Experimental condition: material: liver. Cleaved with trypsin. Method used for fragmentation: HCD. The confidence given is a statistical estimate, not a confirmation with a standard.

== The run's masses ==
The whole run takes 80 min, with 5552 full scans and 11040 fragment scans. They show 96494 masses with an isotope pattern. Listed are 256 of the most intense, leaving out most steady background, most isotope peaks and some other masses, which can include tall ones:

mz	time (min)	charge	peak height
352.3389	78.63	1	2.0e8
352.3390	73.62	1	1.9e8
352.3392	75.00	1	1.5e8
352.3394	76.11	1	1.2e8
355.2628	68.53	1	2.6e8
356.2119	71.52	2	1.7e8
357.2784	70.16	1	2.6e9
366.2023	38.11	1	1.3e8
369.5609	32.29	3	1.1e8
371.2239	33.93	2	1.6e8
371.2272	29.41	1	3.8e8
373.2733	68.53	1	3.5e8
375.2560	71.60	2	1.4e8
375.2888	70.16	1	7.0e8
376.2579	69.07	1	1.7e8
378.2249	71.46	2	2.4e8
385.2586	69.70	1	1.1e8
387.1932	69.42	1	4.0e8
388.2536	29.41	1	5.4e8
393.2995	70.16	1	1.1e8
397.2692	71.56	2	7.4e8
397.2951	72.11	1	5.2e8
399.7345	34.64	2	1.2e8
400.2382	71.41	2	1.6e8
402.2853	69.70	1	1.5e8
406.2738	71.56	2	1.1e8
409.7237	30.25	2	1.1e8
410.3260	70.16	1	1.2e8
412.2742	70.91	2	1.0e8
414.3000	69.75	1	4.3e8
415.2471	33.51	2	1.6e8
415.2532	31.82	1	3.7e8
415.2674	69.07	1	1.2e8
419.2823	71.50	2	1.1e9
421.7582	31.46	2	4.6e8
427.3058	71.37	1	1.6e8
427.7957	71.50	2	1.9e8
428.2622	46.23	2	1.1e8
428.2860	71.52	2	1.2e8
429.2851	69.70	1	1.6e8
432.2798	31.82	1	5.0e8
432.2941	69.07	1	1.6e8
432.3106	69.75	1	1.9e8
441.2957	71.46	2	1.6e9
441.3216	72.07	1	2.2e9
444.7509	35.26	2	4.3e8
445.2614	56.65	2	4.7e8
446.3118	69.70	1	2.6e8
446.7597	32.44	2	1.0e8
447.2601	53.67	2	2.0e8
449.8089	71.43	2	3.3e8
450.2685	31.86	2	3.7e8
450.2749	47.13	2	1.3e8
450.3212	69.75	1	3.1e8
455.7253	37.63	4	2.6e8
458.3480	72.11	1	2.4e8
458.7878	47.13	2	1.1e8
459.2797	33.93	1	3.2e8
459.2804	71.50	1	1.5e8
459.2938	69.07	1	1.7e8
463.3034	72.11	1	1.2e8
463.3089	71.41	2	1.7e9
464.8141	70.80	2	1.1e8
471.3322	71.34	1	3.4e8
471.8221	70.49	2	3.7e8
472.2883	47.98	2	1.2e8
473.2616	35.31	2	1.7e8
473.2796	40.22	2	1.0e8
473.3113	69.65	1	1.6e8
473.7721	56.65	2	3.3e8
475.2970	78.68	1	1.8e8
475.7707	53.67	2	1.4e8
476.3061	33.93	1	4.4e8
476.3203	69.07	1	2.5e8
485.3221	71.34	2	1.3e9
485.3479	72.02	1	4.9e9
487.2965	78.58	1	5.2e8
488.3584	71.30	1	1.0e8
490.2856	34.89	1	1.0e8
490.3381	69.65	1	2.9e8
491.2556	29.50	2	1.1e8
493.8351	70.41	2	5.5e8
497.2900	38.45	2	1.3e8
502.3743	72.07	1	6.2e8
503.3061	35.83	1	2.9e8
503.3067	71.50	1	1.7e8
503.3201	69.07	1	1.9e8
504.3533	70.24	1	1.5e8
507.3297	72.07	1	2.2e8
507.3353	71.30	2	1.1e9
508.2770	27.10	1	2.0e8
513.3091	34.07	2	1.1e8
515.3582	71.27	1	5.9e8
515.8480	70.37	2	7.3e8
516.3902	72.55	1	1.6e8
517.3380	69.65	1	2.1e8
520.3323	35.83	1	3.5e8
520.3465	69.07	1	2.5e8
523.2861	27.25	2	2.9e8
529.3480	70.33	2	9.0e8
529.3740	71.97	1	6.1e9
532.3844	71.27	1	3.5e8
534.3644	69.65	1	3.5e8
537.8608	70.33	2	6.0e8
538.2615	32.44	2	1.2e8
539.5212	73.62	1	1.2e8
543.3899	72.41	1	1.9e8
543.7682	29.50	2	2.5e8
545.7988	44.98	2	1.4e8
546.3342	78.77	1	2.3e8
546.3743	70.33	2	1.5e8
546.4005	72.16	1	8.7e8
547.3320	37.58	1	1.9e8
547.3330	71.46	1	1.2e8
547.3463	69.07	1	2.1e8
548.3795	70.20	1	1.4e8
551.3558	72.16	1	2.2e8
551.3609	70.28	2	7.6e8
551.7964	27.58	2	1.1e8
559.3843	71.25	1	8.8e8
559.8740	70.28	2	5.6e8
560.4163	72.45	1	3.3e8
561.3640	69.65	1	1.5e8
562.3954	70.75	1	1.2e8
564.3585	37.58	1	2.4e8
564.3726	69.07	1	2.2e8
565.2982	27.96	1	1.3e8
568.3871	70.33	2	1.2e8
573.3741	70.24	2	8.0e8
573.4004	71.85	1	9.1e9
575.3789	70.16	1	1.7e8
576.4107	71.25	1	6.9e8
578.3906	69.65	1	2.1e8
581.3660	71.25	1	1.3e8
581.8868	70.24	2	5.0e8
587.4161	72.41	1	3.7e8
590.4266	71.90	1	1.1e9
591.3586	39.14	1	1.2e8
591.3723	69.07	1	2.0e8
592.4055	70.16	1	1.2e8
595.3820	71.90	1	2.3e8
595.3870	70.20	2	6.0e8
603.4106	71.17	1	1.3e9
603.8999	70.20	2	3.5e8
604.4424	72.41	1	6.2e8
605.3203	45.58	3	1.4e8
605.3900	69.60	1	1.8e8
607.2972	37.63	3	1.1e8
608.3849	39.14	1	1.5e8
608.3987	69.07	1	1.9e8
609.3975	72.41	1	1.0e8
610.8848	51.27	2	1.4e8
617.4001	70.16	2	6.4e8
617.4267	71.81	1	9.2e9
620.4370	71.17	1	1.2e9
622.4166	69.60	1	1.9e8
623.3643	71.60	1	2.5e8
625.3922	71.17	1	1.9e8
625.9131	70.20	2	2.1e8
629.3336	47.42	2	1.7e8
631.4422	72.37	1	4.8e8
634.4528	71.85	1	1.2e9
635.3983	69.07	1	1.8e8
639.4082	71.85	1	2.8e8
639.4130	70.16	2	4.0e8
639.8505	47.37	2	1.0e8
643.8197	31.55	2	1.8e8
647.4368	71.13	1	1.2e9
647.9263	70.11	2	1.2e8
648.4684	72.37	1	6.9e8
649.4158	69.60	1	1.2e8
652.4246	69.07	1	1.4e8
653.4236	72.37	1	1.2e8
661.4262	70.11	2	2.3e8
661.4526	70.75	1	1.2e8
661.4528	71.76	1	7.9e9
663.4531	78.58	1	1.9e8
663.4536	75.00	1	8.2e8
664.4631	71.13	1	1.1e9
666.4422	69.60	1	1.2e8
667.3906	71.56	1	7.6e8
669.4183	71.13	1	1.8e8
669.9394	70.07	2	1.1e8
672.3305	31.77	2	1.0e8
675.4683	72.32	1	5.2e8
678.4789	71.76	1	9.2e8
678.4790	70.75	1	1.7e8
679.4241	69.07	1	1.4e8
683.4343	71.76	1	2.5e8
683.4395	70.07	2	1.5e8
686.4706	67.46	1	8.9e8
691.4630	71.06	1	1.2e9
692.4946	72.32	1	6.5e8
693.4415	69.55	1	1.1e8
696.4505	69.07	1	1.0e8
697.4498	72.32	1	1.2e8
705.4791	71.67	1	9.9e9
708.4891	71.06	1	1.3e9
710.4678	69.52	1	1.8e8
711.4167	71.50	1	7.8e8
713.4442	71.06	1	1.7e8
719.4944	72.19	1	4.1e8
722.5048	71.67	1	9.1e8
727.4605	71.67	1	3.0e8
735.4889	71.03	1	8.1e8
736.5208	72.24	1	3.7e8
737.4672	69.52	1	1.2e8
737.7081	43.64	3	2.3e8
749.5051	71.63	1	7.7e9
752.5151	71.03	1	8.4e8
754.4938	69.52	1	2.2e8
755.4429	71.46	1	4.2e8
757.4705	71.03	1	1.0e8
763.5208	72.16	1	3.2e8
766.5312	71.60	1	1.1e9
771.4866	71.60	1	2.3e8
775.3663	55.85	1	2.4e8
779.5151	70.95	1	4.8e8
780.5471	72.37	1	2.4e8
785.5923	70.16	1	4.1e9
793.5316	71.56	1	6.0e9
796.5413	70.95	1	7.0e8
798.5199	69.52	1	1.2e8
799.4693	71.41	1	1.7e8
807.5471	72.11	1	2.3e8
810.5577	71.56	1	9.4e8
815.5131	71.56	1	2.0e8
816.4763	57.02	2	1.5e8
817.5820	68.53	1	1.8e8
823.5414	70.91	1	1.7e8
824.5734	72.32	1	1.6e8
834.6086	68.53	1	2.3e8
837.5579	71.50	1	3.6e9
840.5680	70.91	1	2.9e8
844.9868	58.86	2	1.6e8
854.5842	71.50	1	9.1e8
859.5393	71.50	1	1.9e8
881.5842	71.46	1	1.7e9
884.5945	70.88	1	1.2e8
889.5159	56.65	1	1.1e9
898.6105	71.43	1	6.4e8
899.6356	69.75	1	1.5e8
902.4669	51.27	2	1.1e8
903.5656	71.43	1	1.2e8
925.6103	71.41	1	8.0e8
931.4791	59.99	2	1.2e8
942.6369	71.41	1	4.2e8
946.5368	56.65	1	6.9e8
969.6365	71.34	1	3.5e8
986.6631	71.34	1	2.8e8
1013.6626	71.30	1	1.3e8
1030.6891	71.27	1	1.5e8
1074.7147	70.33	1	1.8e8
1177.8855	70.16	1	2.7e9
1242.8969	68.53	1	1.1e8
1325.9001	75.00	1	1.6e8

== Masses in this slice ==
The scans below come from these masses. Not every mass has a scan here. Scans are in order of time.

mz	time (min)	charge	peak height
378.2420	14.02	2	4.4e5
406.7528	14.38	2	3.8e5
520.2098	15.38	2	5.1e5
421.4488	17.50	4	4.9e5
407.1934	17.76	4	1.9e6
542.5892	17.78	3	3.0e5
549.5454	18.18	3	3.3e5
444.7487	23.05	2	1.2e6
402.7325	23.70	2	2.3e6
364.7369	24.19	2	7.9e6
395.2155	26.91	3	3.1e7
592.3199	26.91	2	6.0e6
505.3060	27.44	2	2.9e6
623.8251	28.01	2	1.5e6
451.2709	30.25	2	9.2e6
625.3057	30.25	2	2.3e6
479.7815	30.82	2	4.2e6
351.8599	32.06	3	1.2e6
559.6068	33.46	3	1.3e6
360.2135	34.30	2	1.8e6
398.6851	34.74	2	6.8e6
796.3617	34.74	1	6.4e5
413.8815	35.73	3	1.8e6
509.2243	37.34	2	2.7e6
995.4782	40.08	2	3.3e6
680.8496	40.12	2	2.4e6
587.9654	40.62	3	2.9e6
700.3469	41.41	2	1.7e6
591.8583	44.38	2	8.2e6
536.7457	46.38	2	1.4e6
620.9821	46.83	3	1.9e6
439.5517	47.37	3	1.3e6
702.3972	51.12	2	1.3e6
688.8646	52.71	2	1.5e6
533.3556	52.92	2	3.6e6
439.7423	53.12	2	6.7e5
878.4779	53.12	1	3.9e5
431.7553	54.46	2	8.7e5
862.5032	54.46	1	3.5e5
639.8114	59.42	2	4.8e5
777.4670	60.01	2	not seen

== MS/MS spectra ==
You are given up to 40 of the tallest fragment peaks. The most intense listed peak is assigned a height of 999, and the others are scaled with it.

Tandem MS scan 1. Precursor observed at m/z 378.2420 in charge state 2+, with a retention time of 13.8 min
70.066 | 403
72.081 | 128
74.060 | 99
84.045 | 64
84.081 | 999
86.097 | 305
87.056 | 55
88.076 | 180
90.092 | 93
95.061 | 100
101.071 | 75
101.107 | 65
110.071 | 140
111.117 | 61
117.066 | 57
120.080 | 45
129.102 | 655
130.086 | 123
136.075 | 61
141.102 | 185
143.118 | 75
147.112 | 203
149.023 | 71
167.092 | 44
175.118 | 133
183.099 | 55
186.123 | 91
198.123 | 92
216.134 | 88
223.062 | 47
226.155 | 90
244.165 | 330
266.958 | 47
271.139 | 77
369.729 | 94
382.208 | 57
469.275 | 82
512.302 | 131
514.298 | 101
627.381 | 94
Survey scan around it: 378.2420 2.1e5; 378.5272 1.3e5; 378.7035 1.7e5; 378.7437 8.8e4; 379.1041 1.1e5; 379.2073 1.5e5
Fragment ions: 147.112 is y1, 244.165 is y2, 627.381 is y6, 129.102 is y1-H2O, 130.086 is y1-NH3, 226.155 is y2-H2O, 382.208 is b4-NH3, 101.107 is a1, 369.729 is parent-NH3^2+, 271.139 is int. AQA, 70.066 is immonium P, 84.045 is immonium Q-NH3, 84.081 is immonium K-NH3, 86.097 is immonium L/I, 101.071 is immonium Q
Sequence: KAQALPK, 0.95

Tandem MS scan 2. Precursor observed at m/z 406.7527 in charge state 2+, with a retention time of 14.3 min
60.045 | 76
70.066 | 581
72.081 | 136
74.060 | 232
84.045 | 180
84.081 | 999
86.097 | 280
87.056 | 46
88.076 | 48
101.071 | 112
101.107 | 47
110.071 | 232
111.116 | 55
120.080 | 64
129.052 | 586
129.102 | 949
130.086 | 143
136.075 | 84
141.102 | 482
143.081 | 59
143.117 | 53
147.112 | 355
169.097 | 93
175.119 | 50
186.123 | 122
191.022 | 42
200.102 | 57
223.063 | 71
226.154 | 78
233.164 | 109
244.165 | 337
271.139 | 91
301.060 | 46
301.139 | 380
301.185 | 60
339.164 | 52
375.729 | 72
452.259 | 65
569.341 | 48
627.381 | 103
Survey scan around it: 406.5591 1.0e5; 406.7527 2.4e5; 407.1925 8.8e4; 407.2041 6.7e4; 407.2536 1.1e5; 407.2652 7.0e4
Against scan 1, the neutral mass is about 57.02 Da heavier. Recurring here: scan 1's y1, y2 and y6.
Fragment ions: 147.112 is y1, 244.165 is y2, 627.381 is y6, 186.123 is b1, 569.341 is b5, 129.102 is y1-H2O, 130.086 is y1-NH3, 226.154 is y2-H2O, 271.139 is int. AQA, 70.066 is immonium P, 84.045 is immonium Q-NH3, 84.081 is immonium K-NH3, 86.097 is immonium L/I, 101.071 is immonium Q, 101.107 is immonium K
Sequence: [+57.0215]-KAQALPK, 0.75 or K[+57.0215]AQALPK, 0.15

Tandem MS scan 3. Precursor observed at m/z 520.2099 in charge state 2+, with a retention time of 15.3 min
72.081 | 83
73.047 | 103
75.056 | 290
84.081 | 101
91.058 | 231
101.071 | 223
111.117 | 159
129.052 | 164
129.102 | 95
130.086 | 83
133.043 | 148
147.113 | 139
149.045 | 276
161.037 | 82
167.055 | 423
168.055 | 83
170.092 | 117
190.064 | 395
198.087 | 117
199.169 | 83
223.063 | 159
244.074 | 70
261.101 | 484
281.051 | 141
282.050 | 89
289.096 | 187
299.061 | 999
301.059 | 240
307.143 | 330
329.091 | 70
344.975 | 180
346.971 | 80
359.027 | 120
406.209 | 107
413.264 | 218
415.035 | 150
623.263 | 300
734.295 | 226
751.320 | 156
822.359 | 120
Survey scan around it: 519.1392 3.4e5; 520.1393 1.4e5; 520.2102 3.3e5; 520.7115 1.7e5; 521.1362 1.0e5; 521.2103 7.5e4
Fragment ions: 147.113 is y1, 307.143 is y2, 406.209 is y3, 623.263 is y5, 751.320 is y6, 822.359 is y7, 289.096 is b2, 129.102 is y1-H2O, 130.086 is y1-NH3, 734.295 is y6-NH3, 190.064 is a1, 261.101 is a2, 72.081 is immonium V, 84.081 is immonium K-NH3, 101.071 is immonium Q, 133.043 is immonium C(cam)
Sequence: [+57.0215]-C[+57.0215]AQGC[+57.0215]VC[+57.0215]K, 0.75

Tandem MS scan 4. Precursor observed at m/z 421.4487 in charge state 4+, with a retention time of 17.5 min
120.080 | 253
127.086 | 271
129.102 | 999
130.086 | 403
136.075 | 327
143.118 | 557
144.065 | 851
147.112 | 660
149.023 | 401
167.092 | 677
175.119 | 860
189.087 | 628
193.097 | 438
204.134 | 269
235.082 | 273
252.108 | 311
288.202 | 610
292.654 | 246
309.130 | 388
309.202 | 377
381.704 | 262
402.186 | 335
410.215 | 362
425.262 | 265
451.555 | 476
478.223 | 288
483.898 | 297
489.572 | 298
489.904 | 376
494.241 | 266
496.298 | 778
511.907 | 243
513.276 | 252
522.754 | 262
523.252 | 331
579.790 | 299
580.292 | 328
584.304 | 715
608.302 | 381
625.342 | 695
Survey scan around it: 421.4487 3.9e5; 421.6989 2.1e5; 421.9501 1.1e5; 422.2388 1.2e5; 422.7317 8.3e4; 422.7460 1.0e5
Fragment ions: 175.119 is y1, 288.202 is y2, 425.262 is y3, 496.298 is y4, 625.342 is y5, 381.704 is y6^2+, 579.790 is y10^2+, 494.241 is y8-NH3^2+, 309.130 is int. NHG, 580.292 is y10^2+ isotope
Sequence: [+57.0215]-DTNHGPQNHEAHLR, 0.45 or DTNHGPQNH[+57.0215]EAHLR, 0.25

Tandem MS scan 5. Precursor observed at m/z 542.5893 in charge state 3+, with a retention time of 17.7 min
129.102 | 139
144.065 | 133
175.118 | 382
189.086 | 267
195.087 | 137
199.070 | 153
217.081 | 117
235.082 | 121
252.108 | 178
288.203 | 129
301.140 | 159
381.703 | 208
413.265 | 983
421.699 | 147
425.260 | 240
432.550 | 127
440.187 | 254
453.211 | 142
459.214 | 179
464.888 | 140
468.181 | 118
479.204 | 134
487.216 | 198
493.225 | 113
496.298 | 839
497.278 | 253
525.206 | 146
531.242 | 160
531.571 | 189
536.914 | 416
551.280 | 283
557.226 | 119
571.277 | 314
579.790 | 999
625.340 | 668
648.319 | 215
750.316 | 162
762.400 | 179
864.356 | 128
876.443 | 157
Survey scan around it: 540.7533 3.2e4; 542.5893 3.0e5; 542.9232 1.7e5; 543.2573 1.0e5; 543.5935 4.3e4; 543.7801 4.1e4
Fragment ions: 175.118 is y1, 288.203 is y2, 425.260 is y3, 496.298 is y4, 625.340 is y5, 762.400 is y6, 381.703 is y6^2+, 876.443 is y7, 551.280 is y9^2+, 579.790 is y10^2+, 648.319 is y11^2+, 432.550 is y11^3+, 217.081 is b2, 468.181 is b4, 525.206 is b5, 750.316 is b7, 864.356 is b8, 571.277 is y10-NH3^2+, 199.070 is b2-H2O, 189.086 is a2, 440.187 is a4, 536.914 is parent-NH3^3+, 195.087 is int. HG, 252.108 is int. NH
Sequence: DTNHGPQNHEAHLR, 0.99

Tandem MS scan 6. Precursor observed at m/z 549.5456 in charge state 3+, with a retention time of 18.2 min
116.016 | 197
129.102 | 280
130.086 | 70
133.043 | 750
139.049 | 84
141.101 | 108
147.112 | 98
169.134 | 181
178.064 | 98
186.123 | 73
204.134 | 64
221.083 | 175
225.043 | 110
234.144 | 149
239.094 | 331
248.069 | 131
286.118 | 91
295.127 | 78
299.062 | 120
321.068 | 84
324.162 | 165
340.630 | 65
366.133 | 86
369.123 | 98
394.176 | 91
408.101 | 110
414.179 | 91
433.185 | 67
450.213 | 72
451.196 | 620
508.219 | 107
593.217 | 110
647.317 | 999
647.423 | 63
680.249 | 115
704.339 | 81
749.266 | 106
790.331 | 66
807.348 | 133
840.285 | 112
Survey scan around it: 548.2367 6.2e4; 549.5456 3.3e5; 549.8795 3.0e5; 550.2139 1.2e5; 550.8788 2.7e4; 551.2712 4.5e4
Fragment ions: 147.112 is y1, 234.144 is y2, 394.176 is y3, 451.196 is y4, 647.317 is y6, 324.162 is y6^2+, 807.348 is y7, 186.123 is b1, 433.185 is b3, 593.217 is b4, 680.249 is b5, 340.630 is b5^2+, 840.285 is b6, 129.102 is y1-H2O, 130.086 is y1-NH3, 790.331 is y7-NH3, 248.069 is int. SC[+57.0215], 321.068 is int. C[+57.0215]C[+57.0215], 408.101 is int. SC[+57.0215]C[+57.0215], 414.179 is int. C[+57.0215]PVG, 133.043 is immonium C(cam)
Sequence: [+57.0215]-KSC[+57.0215]C[+57.0215]SC[+57.0215]C[+57.0215]PVGC[+57.0215]SK, 0.85

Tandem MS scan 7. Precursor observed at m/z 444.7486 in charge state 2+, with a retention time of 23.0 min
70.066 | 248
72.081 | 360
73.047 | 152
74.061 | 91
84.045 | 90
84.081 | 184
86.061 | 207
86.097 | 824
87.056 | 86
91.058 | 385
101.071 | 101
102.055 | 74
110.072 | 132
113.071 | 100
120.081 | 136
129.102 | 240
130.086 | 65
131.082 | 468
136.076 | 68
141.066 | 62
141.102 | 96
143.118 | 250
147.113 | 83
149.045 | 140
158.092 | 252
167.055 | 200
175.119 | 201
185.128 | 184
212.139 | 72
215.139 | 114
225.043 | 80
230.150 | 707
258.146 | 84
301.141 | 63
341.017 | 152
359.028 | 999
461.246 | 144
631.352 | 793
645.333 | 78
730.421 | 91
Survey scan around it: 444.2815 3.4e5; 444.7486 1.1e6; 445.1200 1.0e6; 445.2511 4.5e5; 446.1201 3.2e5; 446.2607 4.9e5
Fragment ions: 175.119 is y1, 461.246 is y4, 631.352 is y6, 258.146 is b2, 158.092 is y1-NH3, 230.150 is a2, 74.061 is immonium T, 84.045 is immonium E-H2O, 84.081 is immonium K-NH3, 86.097 is immonium L/I, 87.056 is immonium N, 102.055 is immonium E
Sequence: KEGLANTR, 0.20 or TGVTVQQR, 0.10

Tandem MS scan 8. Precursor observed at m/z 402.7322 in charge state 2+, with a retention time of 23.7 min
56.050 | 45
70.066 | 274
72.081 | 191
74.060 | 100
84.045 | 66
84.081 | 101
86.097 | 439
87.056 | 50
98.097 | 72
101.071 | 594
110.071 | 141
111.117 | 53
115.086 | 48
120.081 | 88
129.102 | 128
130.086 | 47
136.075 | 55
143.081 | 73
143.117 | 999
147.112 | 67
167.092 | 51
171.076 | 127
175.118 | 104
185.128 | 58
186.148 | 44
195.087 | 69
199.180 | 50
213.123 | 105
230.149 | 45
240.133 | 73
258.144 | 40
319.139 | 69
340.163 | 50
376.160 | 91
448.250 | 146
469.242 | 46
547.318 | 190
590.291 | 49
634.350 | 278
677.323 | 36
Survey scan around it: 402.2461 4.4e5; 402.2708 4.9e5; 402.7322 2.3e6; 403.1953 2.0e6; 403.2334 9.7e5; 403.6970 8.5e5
Fragment ions: 175.118 is y1, 448.250 is y4, 547.318 is y5, 634.350 is y6, 258.144 is b2, 240.133 is b2-H2O, 143.117 is a1, 230.149 is a2, 72.081 is immonium V, 74.060 is immonium T, 86.097 is immonium L/I
Sequence: [+57.0215]-LSVTATR, 0.85

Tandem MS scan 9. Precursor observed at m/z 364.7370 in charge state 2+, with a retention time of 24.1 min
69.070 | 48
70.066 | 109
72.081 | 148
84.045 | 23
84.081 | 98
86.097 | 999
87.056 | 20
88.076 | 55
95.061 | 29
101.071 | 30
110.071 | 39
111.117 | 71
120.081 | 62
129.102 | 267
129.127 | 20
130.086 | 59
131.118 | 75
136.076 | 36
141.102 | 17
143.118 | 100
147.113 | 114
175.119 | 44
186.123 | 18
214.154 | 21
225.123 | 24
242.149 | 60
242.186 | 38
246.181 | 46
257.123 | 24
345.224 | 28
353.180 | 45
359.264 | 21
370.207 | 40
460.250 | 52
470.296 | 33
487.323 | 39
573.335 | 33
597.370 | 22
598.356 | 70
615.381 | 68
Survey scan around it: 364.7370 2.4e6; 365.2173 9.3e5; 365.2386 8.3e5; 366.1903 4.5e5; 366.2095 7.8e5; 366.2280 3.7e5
Fragment ions: -
Sequence: none found

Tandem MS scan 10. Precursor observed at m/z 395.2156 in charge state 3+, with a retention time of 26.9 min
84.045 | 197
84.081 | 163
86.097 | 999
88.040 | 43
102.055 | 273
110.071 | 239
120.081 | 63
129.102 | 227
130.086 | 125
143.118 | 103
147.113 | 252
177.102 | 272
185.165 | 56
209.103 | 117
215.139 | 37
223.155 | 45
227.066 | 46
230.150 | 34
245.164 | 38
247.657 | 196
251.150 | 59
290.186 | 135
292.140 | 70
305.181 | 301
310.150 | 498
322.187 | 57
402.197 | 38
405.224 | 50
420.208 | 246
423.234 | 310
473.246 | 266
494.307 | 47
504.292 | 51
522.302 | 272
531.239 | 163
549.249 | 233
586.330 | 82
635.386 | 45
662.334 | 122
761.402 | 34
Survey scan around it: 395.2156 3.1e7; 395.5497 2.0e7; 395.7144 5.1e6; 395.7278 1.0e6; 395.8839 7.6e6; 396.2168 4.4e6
Fragment ions: 147.113 is y1, 305.181 is y3, 420.208 is y4, 549.249 is y5, 662.334 is y6, 761.402 is y7, 310.150 is b3, 423.234 is b4, 522.302 is b5, 635.386 is b6, 129.102 is y1-H2O, 130.086 is y1-NH3, 230.150 is y2-H2O, 402.197 is y4-H2O, 531.239 is y5-H2O, 292.140 is b3-H2O, 405.224 is b4-H2O, 504.292 is b5-H2O, 494.307 is a5, 209.103 is int. AH, 223.155 is int. HI-CO, 251.150 is int. HI, 322.187 is int. AHI, 84.045 is immonium E-H2O, 84.081 is immonium K-NH3, 86.097 is immonium L/I, 88.040 is immonium D, 102.055 is immonium E, 110.071 is immonium H
Sequence: TAHIVLEDGTK, 0.99

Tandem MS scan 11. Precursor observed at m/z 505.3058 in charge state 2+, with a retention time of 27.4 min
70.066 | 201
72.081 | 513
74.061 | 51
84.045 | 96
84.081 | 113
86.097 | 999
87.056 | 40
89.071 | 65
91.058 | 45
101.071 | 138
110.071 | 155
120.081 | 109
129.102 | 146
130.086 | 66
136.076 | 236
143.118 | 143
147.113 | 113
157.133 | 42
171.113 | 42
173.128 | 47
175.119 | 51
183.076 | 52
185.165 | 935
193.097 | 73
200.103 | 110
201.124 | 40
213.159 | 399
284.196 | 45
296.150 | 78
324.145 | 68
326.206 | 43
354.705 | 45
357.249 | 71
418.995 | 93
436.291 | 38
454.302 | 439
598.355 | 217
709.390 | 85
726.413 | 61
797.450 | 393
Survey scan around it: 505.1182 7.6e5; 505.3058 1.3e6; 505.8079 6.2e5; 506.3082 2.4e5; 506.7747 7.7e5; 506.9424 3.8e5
Fragment ions: 147.113 is y1, 357.249 is y3, 454.302 is y4, 598.355 is y6, 726.413 is y7, 797.450 is y8, 213.159 is b2, 284.196 is b3, 129.102 is y1-H2O, 130.086 is y1-NH3, 436.291 is y4-H2O, 709.390 is y7-NH3, 354.705 is y7-H2O^2+, 185.165 is a2, 143.118 is int. VA-CO, 171.113 is int. VA, 200.103 is int. AQ, 70.066 is immonium P, 72.081 is immonium V, 84.045 is immonium Q-NH3, 84.081 is immonium K-NH3, 86.097 is immonium L/I, 101.071 is immonium Q
Sequence: LVAQGSPPLK, 0.99

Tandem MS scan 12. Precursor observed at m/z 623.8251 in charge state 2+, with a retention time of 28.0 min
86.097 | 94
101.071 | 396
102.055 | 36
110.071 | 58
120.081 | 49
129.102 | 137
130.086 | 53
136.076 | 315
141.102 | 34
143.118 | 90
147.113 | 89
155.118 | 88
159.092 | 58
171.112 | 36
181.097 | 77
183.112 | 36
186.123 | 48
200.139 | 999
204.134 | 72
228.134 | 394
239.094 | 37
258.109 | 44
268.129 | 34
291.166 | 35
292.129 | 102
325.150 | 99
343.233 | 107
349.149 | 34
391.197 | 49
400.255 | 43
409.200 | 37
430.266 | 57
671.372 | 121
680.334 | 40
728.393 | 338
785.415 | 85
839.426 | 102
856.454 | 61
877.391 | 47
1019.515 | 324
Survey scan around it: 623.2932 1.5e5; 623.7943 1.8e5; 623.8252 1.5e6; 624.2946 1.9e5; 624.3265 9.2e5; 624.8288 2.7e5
Fragment ions: 147.113 is y1, 343.233 is y3, 430.266 is y4, 671.372 is y7, 728.393 is y8, 856.454 is y9, 1019.515 is y10, 228.134 is b2, 391.197 is b3, 129.102 is y1-H2O, 130.086 is y1-NH3, 839.426 is y9-NH3, 101.071 is a1, 200.139 is a2, 292.129 is int. YQ, 349.149 is int. YQG, 136.076 is immonium Y
Sequence: [+57.0215]-AVYQGPGSSPVK, 0.70

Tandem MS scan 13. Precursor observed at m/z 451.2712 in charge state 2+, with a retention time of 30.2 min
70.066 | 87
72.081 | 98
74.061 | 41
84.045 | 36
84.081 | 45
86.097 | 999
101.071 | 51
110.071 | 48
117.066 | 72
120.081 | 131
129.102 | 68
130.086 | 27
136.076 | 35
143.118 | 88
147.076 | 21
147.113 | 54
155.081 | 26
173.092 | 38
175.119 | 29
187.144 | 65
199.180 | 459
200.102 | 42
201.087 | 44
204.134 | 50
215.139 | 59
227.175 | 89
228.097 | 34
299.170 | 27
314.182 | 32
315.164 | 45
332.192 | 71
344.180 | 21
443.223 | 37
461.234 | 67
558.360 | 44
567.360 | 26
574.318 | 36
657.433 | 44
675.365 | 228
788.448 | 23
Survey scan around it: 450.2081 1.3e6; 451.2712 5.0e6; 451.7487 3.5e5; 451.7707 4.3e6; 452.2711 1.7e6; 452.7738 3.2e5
Fragment ions: 147.113 is y1, 204.134 is y2, 332.192 is y3, 461.234 is y4, 574.318 is y5, 675.365 is y6, 788.448 is y7, 227.175 is b2, 129.102 is y1-H2O, 130.086 is y1-NH3, 314.182 is y3-H2O, 315.164 is y3-NH3, 443.223 is y4-H2O, 199.180 is a2, 187.144 is int. IT-CO, 215.139 is int. IT, 344.180 is int. TLE, 74.061 is immonium T, 84.045 is immonium E-H2O, 84.081 is immonium K-NH3, 86.097 is immonium L/I, 101.071 is immonium Q
Sequence: LITLEQGK, 0.99

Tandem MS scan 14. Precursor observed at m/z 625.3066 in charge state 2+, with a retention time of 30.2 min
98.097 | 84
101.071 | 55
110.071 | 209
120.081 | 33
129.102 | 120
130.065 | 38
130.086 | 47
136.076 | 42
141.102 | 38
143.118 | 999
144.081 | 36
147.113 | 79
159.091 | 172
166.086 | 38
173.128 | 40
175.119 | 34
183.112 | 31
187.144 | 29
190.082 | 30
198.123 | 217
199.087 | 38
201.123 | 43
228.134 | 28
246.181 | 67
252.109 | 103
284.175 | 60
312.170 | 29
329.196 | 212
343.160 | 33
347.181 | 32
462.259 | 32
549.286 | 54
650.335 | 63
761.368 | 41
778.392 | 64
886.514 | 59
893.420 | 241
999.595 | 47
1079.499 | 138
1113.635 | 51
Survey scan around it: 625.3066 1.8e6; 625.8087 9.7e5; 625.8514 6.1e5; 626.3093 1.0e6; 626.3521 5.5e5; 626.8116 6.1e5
Fragment ions: 147.113 is y1, 246.181 is y2, 462.259 is y4, 549.286 is y5, 650.335 is y6, 778.392 is y7, 893.420 is y8, 1079.499 is y9, 129.102 is y1-H2O, 130.086 is y1-NH3, 761.368 is y7-NH3, 143.118 is a1, 329.196 is a2, 101.071 is immonium Q, 159.091 is immonium W
Sequence: [+57.0215]-LWDQTSSEVK, 0.90

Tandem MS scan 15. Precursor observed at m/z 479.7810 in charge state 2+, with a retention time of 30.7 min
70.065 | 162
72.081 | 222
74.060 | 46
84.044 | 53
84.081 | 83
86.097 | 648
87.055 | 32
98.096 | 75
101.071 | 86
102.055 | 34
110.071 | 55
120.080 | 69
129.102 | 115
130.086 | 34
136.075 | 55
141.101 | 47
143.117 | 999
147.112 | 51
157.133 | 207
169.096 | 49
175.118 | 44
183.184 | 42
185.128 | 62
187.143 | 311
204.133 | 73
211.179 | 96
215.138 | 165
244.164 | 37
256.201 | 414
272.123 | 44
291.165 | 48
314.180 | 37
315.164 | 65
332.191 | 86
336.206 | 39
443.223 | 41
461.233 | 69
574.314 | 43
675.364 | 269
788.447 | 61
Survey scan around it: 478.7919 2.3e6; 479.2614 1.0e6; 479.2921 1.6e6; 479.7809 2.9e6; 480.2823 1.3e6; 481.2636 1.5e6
Against scan 13, the neutral mass is about 57.02 Da heavier. Shared peaks include scan 13's y1, y2, y3, y4, y5, y6 and y7.
Fragment ions: 147.112 is y1, 204.133 is y2, 332.191 is y3, 461.233 is y4, 574.314 is y5, 675.364 is y6, 788.447 is y7, 129.102 is y1-H2O, 130.086 is y1-NH3, 314.180 is y3-H2O, 315.164 is y3-NH3, 443.223 is y4-H2O, 143.117 is a1, 256.201 is a2, 187.143 is int. IT-CO, 215.138 is int. IT, 74.060 is immonium T, 84.044 is immonium E-H2O, 84.081 is immonium K-NH3, 86.097 is immonium L/I, 101.071 is immonium Q, 102.055 is immonium E
Sequence: [+57.0215]-LITLEQGK, 0.90

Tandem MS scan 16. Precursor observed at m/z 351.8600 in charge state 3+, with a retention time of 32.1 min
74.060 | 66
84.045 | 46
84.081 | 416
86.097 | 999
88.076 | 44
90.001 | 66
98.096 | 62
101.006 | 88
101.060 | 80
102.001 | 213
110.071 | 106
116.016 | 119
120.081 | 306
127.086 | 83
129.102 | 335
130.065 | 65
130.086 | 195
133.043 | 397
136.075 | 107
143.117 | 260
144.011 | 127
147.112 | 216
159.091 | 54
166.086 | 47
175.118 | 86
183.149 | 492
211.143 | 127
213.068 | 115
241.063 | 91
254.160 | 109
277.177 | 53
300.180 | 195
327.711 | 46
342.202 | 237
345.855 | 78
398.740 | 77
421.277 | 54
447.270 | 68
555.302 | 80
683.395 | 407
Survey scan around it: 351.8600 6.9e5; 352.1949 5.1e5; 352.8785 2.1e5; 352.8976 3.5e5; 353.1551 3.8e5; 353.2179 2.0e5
Fragment ions: 147.112 is y1, 74.060 is y1^2+, 683.395 is y5, 342.202 is y5^2+, 398.740 is y6^2+, 447.270 is y7^2+, 129.102 is y1-H2O, 130.086 is y1-NH3, 133.043 is a1, 345.855 is parent-H2O^3+, 183.149 is int. PL-CO, 211.143 is int. PL, 254.160 is int. PR, 84.081 is immonium K-NH3, 86.097 is immonium L/I, 159.091 is immonium W
Sequence: C[+57.0215]PLPRPWK, 0.99

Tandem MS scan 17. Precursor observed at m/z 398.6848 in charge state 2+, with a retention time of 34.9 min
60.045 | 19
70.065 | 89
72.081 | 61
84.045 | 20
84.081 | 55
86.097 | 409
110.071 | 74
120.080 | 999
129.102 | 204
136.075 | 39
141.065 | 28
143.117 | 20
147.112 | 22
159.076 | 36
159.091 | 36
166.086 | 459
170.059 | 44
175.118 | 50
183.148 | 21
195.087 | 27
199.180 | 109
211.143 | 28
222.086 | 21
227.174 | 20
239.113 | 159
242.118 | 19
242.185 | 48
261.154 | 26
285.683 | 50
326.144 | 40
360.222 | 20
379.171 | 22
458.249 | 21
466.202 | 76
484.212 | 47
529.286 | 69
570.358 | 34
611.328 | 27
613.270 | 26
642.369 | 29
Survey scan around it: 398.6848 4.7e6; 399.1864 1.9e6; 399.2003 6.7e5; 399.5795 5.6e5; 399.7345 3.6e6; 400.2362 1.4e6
Fragment ions: 166.086 is y1, 239.113 is b2, 326.144 is b3, 484.212 is b5, 379.171 is b4-H2O, 466.202 is b5-H2O, 613.270 is b6-H2O, 141.065 is int. SA-H2O, 159.076 is int. SA, 60.045 is immonium S, 110.071 is immonium H, 120.080 is immonium F
Sequence: THSASFF, 0.90

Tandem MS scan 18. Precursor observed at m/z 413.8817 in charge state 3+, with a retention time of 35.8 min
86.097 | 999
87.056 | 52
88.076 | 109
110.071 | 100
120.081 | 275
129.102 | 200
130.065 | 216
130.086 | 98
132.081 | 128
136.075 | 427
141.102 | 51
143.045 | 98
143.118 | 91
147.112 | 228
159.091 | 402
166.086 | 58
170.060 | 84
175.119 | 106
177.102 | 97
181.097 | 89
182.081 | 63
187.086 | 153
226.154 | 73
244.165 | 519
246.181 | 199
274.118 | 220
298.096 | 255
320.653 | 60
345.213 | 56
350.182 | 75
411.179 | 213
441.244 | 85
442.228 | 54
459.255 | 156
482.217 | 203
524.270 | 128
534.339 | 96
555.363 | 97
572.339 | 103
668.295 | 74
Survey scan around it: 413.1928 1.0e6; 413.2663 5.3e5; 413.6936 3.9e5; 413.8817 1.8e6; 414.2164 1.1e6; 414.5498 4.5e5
Fragment ions: 147.112 is y1, 244.165 is y2, 345.213 is y3, 459.255 is y4, 572.339 is y5, 298.096 is b2, 411.179 is b3, 482.217 is b4, 668.295 is b5, 129.102 is y1-H2O, 130.086 is y1-NH3, 226.154 is y2-H2O, 441.244 is y4-H2O, 442.228 is y4-NH3, 86.097 is immonium L/I, 87.056 is immonium N, 110.071 is immonium H, 159.091 is immonium W
Sequence: C[+57.0215]HLAWINTPK, 0.99

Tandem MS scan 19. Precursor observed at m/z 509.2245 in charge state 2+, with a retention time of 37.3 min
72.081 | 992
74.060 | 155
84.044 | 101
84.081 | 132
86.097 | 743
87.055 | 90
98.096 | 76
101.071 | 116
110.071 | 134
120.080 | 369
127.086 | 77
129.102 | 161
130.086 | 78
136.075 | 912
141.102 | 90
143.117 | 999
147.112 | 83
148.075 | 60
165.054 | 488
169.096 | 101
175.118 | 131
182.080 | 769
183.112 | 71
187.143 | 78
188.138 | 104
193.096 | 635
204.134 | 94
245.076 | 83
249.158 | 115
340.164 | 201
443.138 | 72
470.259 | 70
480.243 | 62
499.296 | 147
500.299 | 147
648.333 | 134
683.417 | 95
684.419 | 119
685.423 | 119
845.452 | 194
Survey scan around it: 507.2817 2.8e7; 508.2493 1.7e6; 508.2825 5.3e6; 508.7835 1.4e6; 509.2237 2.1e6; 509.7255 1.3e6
Fragment ions: 182.080 is y1, 249.158 is a2, 72.081 is immonium V, 74.060 is immonium T, 84.044 is immonium E-H2O, 86.097 is immonium L/I, 136.075 is immonium Y
Sequence: YLDEDTVY, 0.30

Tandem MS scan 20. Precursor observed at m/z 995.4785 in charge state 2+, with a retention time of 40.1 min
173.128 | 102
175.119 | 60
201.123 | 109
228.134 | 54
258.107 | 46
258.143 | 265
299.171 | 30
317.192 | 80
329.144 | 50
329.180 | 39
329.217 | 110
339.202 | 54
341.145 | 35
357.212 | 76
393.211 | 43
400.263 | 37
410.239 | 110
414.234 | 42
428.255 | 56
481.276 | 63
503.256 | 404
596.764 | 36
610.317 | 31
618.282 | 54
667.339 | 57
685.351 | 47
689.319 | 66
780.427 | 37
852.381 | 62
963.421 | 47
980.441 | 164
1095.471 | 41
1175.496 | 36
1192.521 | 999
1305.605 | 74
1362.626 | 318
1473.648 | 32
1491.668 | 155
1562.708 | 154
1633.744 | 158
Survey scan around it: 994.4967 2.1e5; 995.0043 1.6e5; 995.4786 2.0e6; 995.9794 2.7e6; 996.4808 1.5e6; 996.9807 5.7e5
Fragment ions: 175.119 is y1, 317.192 is y3, 503.256 is y5, 618.282 is y6, 689.319 is y7, 852.381 is y8, 980.441 is y9, 1095.471 is y10, 1192.521 is y11, 596.764 is y11^2+, 1305.605 is y12, 1362.626 is y13, 1491.668 is y14, 1562.708 is y15, 1633.744 is y16, 201.123 is b2, 258.143 is b3, 357.212 is b4, 685.351 is b8, 963.421 is y9-NH3, 1175.496 is y11-NH3, 1473.648 is y14-H2O, 339.202 is b4-H2O, 410.239 is b5-H2O, 481.276 is b6-H2O, 610.317 is b7-H2O, 667.339 is b8-H2O, 780.427 is b9-H2O, 173.128 is a2, 329.217 is a4, 228.134 is int. GVA, 258.107 is int. AEG, 299.171 is int. GVAA, 329.144 is int. AAEG, 341.145 is int. PDQ
Sequence: SLGVAAEGLPDQYADGEAAR, 0.99

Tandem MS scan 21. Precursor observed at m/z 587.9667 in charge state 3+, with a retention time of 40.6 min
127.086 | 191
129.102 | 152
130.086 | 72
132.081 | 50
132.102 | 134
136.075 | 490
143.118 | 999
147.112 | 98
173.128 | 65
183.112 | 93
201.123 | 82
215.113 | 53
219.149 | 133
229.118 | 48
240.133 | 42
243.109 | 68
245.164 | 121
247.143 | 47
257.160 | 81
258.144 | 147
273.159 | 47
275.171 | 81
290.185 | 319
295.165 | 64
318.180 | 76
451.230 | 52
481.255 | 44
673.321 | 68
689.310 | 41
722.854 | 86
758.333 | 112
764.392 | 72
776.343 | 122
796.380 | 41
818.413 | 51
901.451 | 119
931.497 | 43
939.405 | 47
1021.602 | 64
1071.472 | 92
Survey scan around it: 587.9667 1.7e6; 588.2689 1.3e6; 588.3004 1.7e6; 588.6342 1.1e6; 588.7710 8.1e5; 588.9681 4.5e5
Fragment ions: 147.112 is y1, 275.171 is y2, 764.392 is y6, 901.451 is y7, 451.230 is y7^2+, 673.321 is y11^2+, 722.854 is y12^2+, 318.180 is b2, 129.102 is y1-H2O, 130.086 is y1-NH3, 257.160 is y2-H2O, 258.144 is y2-NH3, 143.118 is a1, 290.185 is a2, 173.128 is int. SI-CO, 183.112 is int. SI-H2O, 201.123 is int. SI, 219.149 is int. FV-CO, 229.118 is int. VE, 247.143 is int. FV
Sequence: [+57.0215]-LFVEDSIHDQFVQK, 0.70

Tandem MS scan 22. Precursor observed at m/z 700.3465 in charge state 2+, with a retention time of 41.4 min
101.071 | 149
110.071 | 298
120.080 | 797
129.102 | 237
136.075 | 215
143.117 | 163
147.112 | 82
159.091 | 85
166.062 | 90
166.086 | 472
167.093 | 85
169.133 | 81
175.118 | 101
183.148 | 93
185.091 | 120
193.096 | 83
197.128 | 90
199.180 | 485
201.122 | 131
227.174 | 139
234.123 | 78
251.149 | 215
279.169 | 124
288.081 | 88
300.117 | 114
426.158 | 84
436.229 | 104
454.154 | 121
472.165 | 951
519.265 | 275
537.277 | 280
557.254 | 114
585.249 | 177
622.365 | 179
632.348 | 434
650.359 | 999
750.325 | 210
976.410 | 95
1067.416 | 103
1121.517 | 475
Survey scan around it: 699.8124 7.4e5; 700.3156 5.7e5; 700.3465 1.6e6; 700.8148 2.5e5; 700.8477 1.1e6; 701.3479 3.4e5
Fragment ions: 166.086 is y1, 279.169 is y2, 750.325 is y7, 251.149 is b2, 436.229 is b4, 537.277 is b5, 650.359 is b6, 1121.517 is b11, 519.265 is b5-H2O, 632.348 is b6-H2O, 622.365 is a6, 185.091 is int. PS, 288.081 is int. DGD, 300.117 is int. PSD, 472.165 is int. PSDGD, 585.249 is int. PSDGDI, 101.071 is immonium Q, 110.071 is immonium H, 120.080 is immonium F
Sequence: IHGQTIPSDGDIF, 0.99

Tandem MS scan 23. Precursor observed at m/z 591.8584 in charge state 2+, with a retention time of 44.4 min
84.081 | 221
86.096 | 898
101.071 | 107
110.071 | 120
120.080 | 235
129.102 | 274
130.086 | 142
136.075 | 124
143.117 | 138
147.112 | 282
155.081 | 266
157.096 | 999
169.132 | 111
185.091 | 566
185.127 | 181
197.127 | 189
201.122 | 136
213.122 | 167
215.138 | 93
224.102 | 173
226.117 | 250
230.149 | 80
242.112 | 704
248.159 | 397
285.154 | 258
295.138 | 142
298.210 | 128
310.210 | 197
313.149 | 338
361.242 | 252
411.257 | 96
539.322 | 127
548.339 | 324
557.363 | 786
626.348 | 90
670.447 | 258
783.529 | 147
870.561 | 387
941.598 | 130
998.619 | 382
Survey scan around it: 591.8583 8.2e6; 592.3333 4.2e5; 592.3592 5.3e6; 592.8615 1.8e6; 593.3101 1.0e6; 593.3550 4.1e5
Fragment ions: 147.112 is y1, 248.159 is y2, 361.242 is y3, 557.363 is y5, 670.447 is y6, 783.529 is y7, 870.561 is y8, 941.598 is y9, 998.619 is y10, 548.339 is y11^2+, 185.091 is b2, 242.112 is b3, 313.149 is b4, 626.348 is b7, 129.102 is y1-H2O, 130.086 is y1-NH3, 230.149 is y2-H2O, 224.102 is b3-H2O, 295.138 is b4-H2O, 157.096 is a2, 285.154 is a4, 155.081 is int. PG, 169.132 is int. PV-CO, 197.127 is int. PV, 201.122 is int. SL, 215.138 is int. LT, 226.117 is int. PGA, 310.210 is int. LPV, 411.257 is int. SLLP, 84.081 is immonium K-NH3, 86.096 is immonium L/I
Sequence: SPGASLLPVLTK, 0.99

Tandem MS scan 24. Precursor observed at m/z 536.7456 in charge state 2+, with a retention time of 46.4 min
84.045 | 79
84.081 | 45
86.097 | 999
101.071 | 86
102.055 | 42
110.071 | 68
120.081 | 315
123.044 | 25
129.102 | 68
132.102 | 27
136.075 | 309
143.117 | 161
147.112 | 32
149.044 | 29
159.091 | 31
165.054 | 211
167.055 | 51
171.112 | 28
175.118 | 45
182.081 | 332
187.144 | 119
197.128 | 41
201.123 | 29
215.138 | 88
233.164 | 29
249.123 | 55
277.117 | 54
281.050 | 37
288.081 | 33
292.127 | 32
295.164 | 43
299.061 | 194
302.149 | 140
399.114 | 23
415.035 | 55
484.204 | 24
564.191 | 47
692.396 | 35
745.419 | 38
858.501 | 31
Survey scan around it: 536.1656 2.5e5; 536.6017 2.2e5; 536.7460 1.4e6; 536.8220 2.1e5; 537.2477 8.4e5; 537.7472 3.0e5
Fragment ions: 182.081 is y1, 295.164 is y2, 277.117 is b2, 564.191 is b5, 249.123 is a2, 187.144 is int. LT-CO, 197.128 is int. LT-H2O, 215.138 is int. LT, 288.081 is int. DGD, 84.045 is immonium E-H2O, 86.097 is immonium L/I, 102.055 is immonium E, 120.081 is immonium F, 136.075 is immonium Y
Sequence: FEDGDLTLY, 0.65

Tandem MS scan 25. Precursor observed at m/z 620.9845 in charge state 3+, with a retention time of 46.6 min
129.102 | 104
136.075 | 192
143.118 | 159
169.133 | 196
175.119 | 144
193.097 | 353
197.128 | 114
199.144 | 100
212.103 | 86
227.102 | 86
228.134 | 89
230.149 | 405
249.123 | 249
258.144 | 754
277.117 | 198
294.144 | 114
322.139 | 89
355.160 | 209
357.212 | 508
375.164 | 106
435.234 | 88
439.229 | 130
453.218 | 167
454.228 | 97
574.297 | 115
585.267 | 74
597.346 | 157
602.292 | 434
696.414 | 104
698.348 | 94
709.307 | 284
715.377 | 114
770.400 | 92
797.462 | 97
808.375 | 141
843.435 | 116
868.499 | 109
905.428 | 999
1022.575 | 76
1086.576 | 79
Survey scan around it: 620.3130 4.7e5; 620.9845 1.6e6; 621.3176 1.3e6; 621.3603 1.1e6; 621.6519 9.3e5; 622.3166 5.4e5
Fragment ions: 175.119 is y1, 435.234 is y3, 709.307 is y5, 355.160 is y5^2+, 808.375 is y6, 905.428 is y7, 453.218 is y7^2+, 228.134 is b2, 439.229 is b4, 602.292 is b5, 715.377 is b6, 843.435 is b7, 585.267 is b5-NH3, 698.348 is b6-NH3, 143.118 is a1, 574.297 is a5, 169.133 is int. PV-CO, 197.128 is int. PV, 212.103 is int. PN, 375.164 is int. PNY, 136.075 is immonium Y
Sequence: [+57.0215]-LGPNYLQIPVNC[+57.0215]PYR, 0.70

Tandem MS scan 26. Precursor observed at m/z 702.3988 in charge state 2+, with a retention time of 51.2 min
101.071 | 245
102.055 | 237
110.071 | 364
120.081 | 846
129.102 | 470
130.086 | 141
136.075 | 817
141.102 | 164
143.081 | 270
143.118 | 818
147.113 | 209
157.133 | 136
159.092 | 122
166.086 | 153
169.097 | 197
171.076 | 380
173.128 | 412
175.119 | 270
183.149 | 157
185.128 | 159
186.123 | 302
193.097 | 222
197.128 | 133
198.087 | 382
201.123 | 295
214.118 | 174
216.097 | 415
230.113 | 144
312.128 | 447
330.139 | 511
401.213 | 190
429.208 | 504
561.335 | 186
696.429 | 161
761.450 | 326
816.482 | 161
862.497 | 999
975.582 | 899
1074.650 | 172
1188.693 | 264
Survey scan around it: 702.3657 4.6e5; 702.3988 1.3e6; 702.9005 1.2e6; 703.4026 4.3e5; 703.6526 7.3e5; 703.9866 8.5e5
Fragment ions: 175.119 is y1, 561.335 is y5, 761.450 is y7, 862.497 is y8, 975.582 is y9, 1074.650 is y10, 1188.693 is y11, 216.097 is b2, 330.139 is b3, 429.208 is b4, 198.087 is b2-H2O, 312.128 is b3-H2O, 401.213 is a4
Sequence: [+57.0215]-GTNVITSLSSVLR, 0.70

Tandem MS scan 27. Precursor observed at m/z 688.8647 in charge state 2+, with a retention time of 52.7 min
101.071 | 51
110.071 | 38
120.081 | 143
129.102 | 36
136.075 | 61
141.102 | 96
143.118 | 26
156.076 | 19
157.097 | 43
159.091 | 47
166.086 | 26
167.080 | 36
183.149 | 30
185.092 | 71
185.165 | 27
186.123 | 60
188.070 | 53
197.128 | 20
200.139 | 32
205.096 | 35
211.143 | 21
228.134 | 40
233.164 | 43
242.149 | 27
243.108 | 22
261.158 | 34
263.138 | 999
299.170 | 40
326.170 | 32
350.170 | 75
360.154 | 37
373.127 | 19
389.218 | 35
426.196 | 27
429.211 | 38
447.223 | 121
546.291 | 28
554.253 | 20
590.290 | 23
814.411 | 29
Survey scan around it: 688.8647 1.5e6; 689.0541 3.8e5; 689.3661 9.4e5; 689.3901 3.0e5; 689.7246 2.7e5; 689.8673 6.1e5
Fragment ions: 166.086 is y1, 263.138 is y2, 350.170 is y3, 447.223 is y4, 546.291 is y5, 261.158 is b2, 389.218 is b3, 590.290 is b5, 429.211 is y4-H2O, 814.411 is b8-NH3, 233.164 is a2, 157.097 is int. PS-CO, 167.080 is int. PS-H2O, 185.092 is int. PS, 197.128 is int. VP, 228.134 is int. GAV, 242.149 is int. LQ, 243.108 is int. QN, 101.071 is immonium Q, 120.081 is immonium F
Sequence: FLQNSLGAVPSPF, 0.99

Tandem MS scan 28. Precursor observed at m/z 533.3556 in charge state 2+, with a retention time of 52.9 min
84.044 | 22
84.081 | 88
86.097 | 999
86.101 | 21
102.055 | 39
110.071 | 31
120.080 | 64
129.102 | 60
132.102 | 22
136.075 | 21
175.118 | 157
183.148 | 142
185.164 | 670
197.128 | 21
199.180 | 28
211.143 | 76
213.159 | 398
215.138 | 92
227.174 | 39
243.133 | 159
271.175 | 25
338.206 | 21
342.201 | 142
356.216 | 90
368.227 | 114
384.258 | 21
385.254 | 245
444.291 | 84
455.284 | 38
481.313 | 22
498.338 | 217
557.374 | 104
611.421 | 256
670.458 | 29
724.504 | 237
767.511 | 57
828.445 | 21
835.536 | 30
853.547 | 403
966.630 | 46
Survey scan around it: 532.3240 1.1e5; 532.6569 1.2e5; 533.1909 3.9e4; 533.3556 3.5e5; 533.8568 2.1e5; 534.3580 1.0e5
Fragment ions: 175.118 is y1, 385.254 is y3, 498.338 is y4, 611.421 is y5, 724.504 is y6, 853.547 is y7, 966.630 is y8, 213.159 is b2, 342.201 is b3, 455.284 is b4, 271.175 is y2-NH3, 368.227 is y3-NH3, 481.313 is y4-NH3, 835.536 is y7-H2O, 185.164 is a2, 183.148 is int. LP-CO, 199.180 is int. LL-CO, 211.143 is int. LP, 215.138 is int. LE-CO, 227.174 is int. LL, 243.133 is int. LE, 338.206 is int. LEL-H2O, 356.216 is int. LEL, 84.044 is immonium E-H2O, 86.097 is immonium L/I, 102.055 is immonium E
Sequence: VLELLLPIR, 0.99
Probably mixed in: SKAEELGLPILGVLR (3+, m/z 532.32): 444.291 is y4, 557.374 is y5, 670.458 is y6, 767.511 is y7, 828.445 is b8

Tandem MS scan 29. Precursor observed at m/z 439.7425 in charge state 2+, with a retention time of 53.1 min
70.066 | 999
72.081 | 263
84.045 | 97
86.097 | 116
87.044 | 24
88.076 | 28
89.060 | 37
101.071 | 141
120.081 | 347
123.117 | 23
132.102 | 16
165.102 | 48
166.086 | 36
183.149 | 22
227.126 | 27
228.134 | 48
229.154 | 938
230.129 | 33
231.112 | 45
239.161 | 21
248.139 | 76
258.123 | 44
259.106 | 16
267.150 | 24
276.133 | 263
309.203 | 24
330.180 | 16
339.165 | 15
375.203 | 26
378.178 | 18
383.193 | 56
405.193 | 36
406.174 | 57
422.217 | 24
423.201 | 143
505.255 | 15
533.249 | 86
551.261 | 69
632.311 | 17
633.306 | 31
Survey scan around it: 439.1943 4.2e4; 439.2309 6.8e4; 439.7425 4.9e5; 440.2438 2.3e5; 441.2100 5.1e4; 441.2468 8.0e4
Fragment ions: 132.102 is y1, 229.154 is y2, 276.133 is b2, 423.201 is b3, 551.261 is b4, 258.123 is b2-H2O, 259.106 is b2-NH3, 405.193 is b3-H2O, 406.174 is b3-NH3, 533.249 is b4-H2O, 632.311 is b5-H2O, 633.306 is b5-NH3, 101.071 is a1, 248.139 is a2, 228.134 is int. QV, 375.203 is int. FQV, 70.066 is immonium P, 72.081 is immonium V, 84.045 is immonium Q-NH3, 86.097 is immonium L/I, 120.081 is immonium F
Sequence: QFFQVPL, 0.98

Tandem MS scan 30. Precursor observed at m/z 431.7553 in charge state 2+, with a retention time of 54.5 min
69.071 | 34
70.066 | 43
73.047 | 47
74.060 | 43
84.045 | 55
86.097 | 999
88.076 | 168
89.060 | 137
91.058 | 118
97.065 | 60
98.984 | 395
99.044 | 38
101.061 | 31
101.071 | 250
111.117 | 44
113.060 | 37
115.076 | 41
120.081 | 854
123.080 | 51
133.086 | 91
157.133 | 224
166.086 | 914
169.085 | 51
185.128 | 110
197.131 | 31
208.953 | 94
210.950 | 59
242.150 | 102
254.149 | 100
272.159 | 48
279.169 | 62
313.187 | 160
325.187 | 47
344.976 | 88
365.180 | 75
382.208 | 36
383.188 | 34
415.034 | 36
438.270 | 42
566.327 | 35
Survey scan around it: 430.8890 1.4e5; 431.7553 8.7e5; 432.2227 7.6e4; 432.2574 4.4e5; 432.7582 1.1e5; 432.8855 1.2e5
Fragment ions: 166.086 is y1, 279.169 is y2, 185.128 is b2, 313.187 is b3, 566.327 is b6-H2O, 157.133 is a2, 242.150 is int. LQ, 254.149 is int. LGT-H2O, 272.159 is int. LGT, 74.060 is immonium T, 84.045 is immonium Q-NH3, 86.097 is immonium L/I, 101.071 is immonium Q, 120.081 is immonium F
Sequence: ALQLGTLF, 0.90

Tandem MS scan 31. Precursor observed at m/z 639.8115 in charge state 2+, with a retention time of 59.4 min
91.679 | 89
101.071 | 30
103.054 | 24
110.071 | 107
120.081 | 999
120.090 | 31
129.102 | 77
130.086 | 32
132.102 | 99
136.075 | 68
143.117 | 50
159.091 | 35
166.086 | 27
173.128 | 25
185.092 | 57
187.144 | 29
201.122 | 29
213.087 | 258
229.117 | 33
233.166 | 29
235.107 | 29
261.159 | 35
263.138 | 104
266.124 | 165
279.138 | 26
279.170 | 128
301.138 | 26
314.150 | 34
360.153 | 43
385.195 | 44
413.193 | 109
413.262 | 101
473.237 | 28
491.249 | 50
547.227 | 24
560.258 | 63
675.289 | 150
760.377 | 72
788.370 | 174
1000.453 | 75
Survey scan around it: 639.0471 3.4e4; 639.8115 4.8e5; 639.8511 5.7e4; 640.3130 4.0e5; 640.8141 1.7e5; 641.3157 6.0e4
Fragment ions: 132.102 is y1, 279.170 is y2, 491.249 is y4, 266.124 is b3, 413.193 is b4, 560.258 is b5, 675.289 is b6, 788.370 is b7, 1000.453 is b9, 261.159 is y2-H2O, 473.237 is y4-H2O, 101.071 is a2, 385.195 is a4, 760.377 is a7, 185.092 is int. PD-CO, 201.122 is int. DL-CO, 213.087 is int. PD, 229.117 is int. DL, 360.153 is int. PDF, 547.227 is int. HFFD, 110.071 is immonium H, 120.081 is immonium F
Sequence: AGHFFDLPDFL, 0.99

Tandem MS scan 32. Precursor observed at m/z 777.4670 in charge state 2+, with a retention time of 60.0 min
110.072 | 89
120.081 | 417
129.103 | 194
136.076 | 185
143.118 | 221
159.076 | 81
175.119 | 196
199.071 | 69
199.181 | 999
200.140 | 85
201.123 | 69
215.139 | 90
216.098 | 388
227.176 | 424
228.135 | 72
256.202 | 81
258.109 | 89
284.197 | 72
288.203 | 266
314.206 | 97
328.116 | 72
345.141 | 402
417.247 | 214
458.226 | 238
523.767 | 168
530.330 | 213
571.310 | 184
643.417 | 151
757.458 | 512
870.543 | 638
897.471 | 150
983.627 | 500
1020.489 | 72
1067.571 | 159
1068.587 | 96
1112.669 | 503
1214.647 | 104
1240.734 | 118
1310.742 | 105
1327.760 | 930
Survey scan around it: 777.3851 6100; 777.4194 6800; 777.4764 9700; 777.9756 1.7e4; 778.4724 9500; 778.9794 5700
Fragment ions: 175.119 is y1, 288.203 is y2, 417.247 is y3, 530.330 is y4, 643.417 is y5, 757.458 is y6, 870.543 is y7, 983.627 is y8, 1112.669 is y9, 1240.734 is y10, 1327.760 is y11, 227.176 is b2, 314.206 is b3, 571.310 is b5, 1310.742 is y11-NH3, 199.181 is a2, 200.140 is int. LN-CO, 201.123 is int. IS, 216.098 is int. SQ, 228.135 is int. LN, 258.109 is int. QE, 345.141 is int. SQE, 458.226 is int. ISQE
Sequence: IISQEILNLIELR, 0.99

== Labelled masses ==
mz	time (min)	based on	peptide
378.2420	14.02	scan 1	KAQALPK
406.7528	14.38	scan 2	[+57.0215]-KAQALPK (site uncertain)
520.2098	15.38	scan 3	[+57.0215]-C[+57.0215]AQGC[+57.0215]VC[+57.0215]K (uncertain)
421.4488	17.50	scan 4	[+57.0215]-DTNHGPQNHEAHLR (only a guess)
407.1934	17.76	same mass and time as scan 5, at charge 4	DTNHGPQNHEAHLR
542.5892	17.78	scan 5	DTNHGPQNHEAHLR
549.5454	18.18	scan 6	[+57.0215]-KSC[+57.0215]C[+57.0215]SC[+57.0215]C[+57.0215]PVGC[+57.0215]SK
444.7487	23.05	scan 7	KEGLANTR (only a guess)
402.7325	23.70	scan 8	[+57.0215]-LSVTATR
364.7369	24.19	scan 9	unlabelled
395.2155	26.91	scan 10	TAHIVLEDGTK
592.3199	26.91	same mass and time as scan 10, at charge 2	TAHIVLEDGTK
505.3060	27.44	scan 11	LVAQGSPPLK
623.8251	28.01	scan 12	[+57.0215]-AVYQGPGSSPVK (uncertain)
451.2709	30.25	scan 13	LITLEQGK
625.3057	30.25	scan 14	[+57.0215]-LWDQTSSEVK
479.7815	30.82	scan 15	[+57.0215]-LITLEQGK
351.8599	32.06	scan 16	C[+57.0215]PLPRPWK
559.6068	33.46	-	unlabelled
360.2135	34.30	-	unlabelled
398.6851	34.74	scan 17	THSASFF
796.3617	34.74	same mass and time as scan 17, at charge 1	THSASFF
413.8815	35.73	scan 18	C[+57.0215]HLAWINTPK
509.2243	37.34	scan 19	YLDEDTVY (only a guess)
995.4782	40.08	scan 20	SLGVAAEGLPDQYADGEAAR
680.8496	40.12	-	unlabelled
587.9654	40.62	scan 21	[+57.0215]-LFVEDSIHDQFVQK (uncertain)
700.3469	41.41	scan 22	IHGQTIPSDGDIF
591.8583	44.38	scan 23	SPGASLLPVLTK
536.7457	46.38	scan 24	FEDGDLTLY (uncertain)
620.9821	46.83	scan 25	[+57.0215]-LGPNYLQIPVNC[+57.0215]PYR (uncertain)
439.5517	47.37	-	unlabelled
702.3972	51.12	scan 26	[+57.0215]-GTNVITSLSSVLR (uncertain)
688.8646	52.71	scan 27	FLQNSLGAVPSPF
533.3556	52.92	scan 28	VLELLLPIR
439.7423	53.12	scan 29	QFFQVPL
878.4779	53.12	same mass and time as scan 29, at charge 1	QFFQVPL
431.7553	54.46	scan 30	ALQLGTLF
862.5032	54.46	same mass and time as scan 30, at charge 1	ALQLGTLF
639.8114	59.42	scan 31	AGHFFDLPDFL
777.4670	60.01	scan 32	IISQEILNLIELR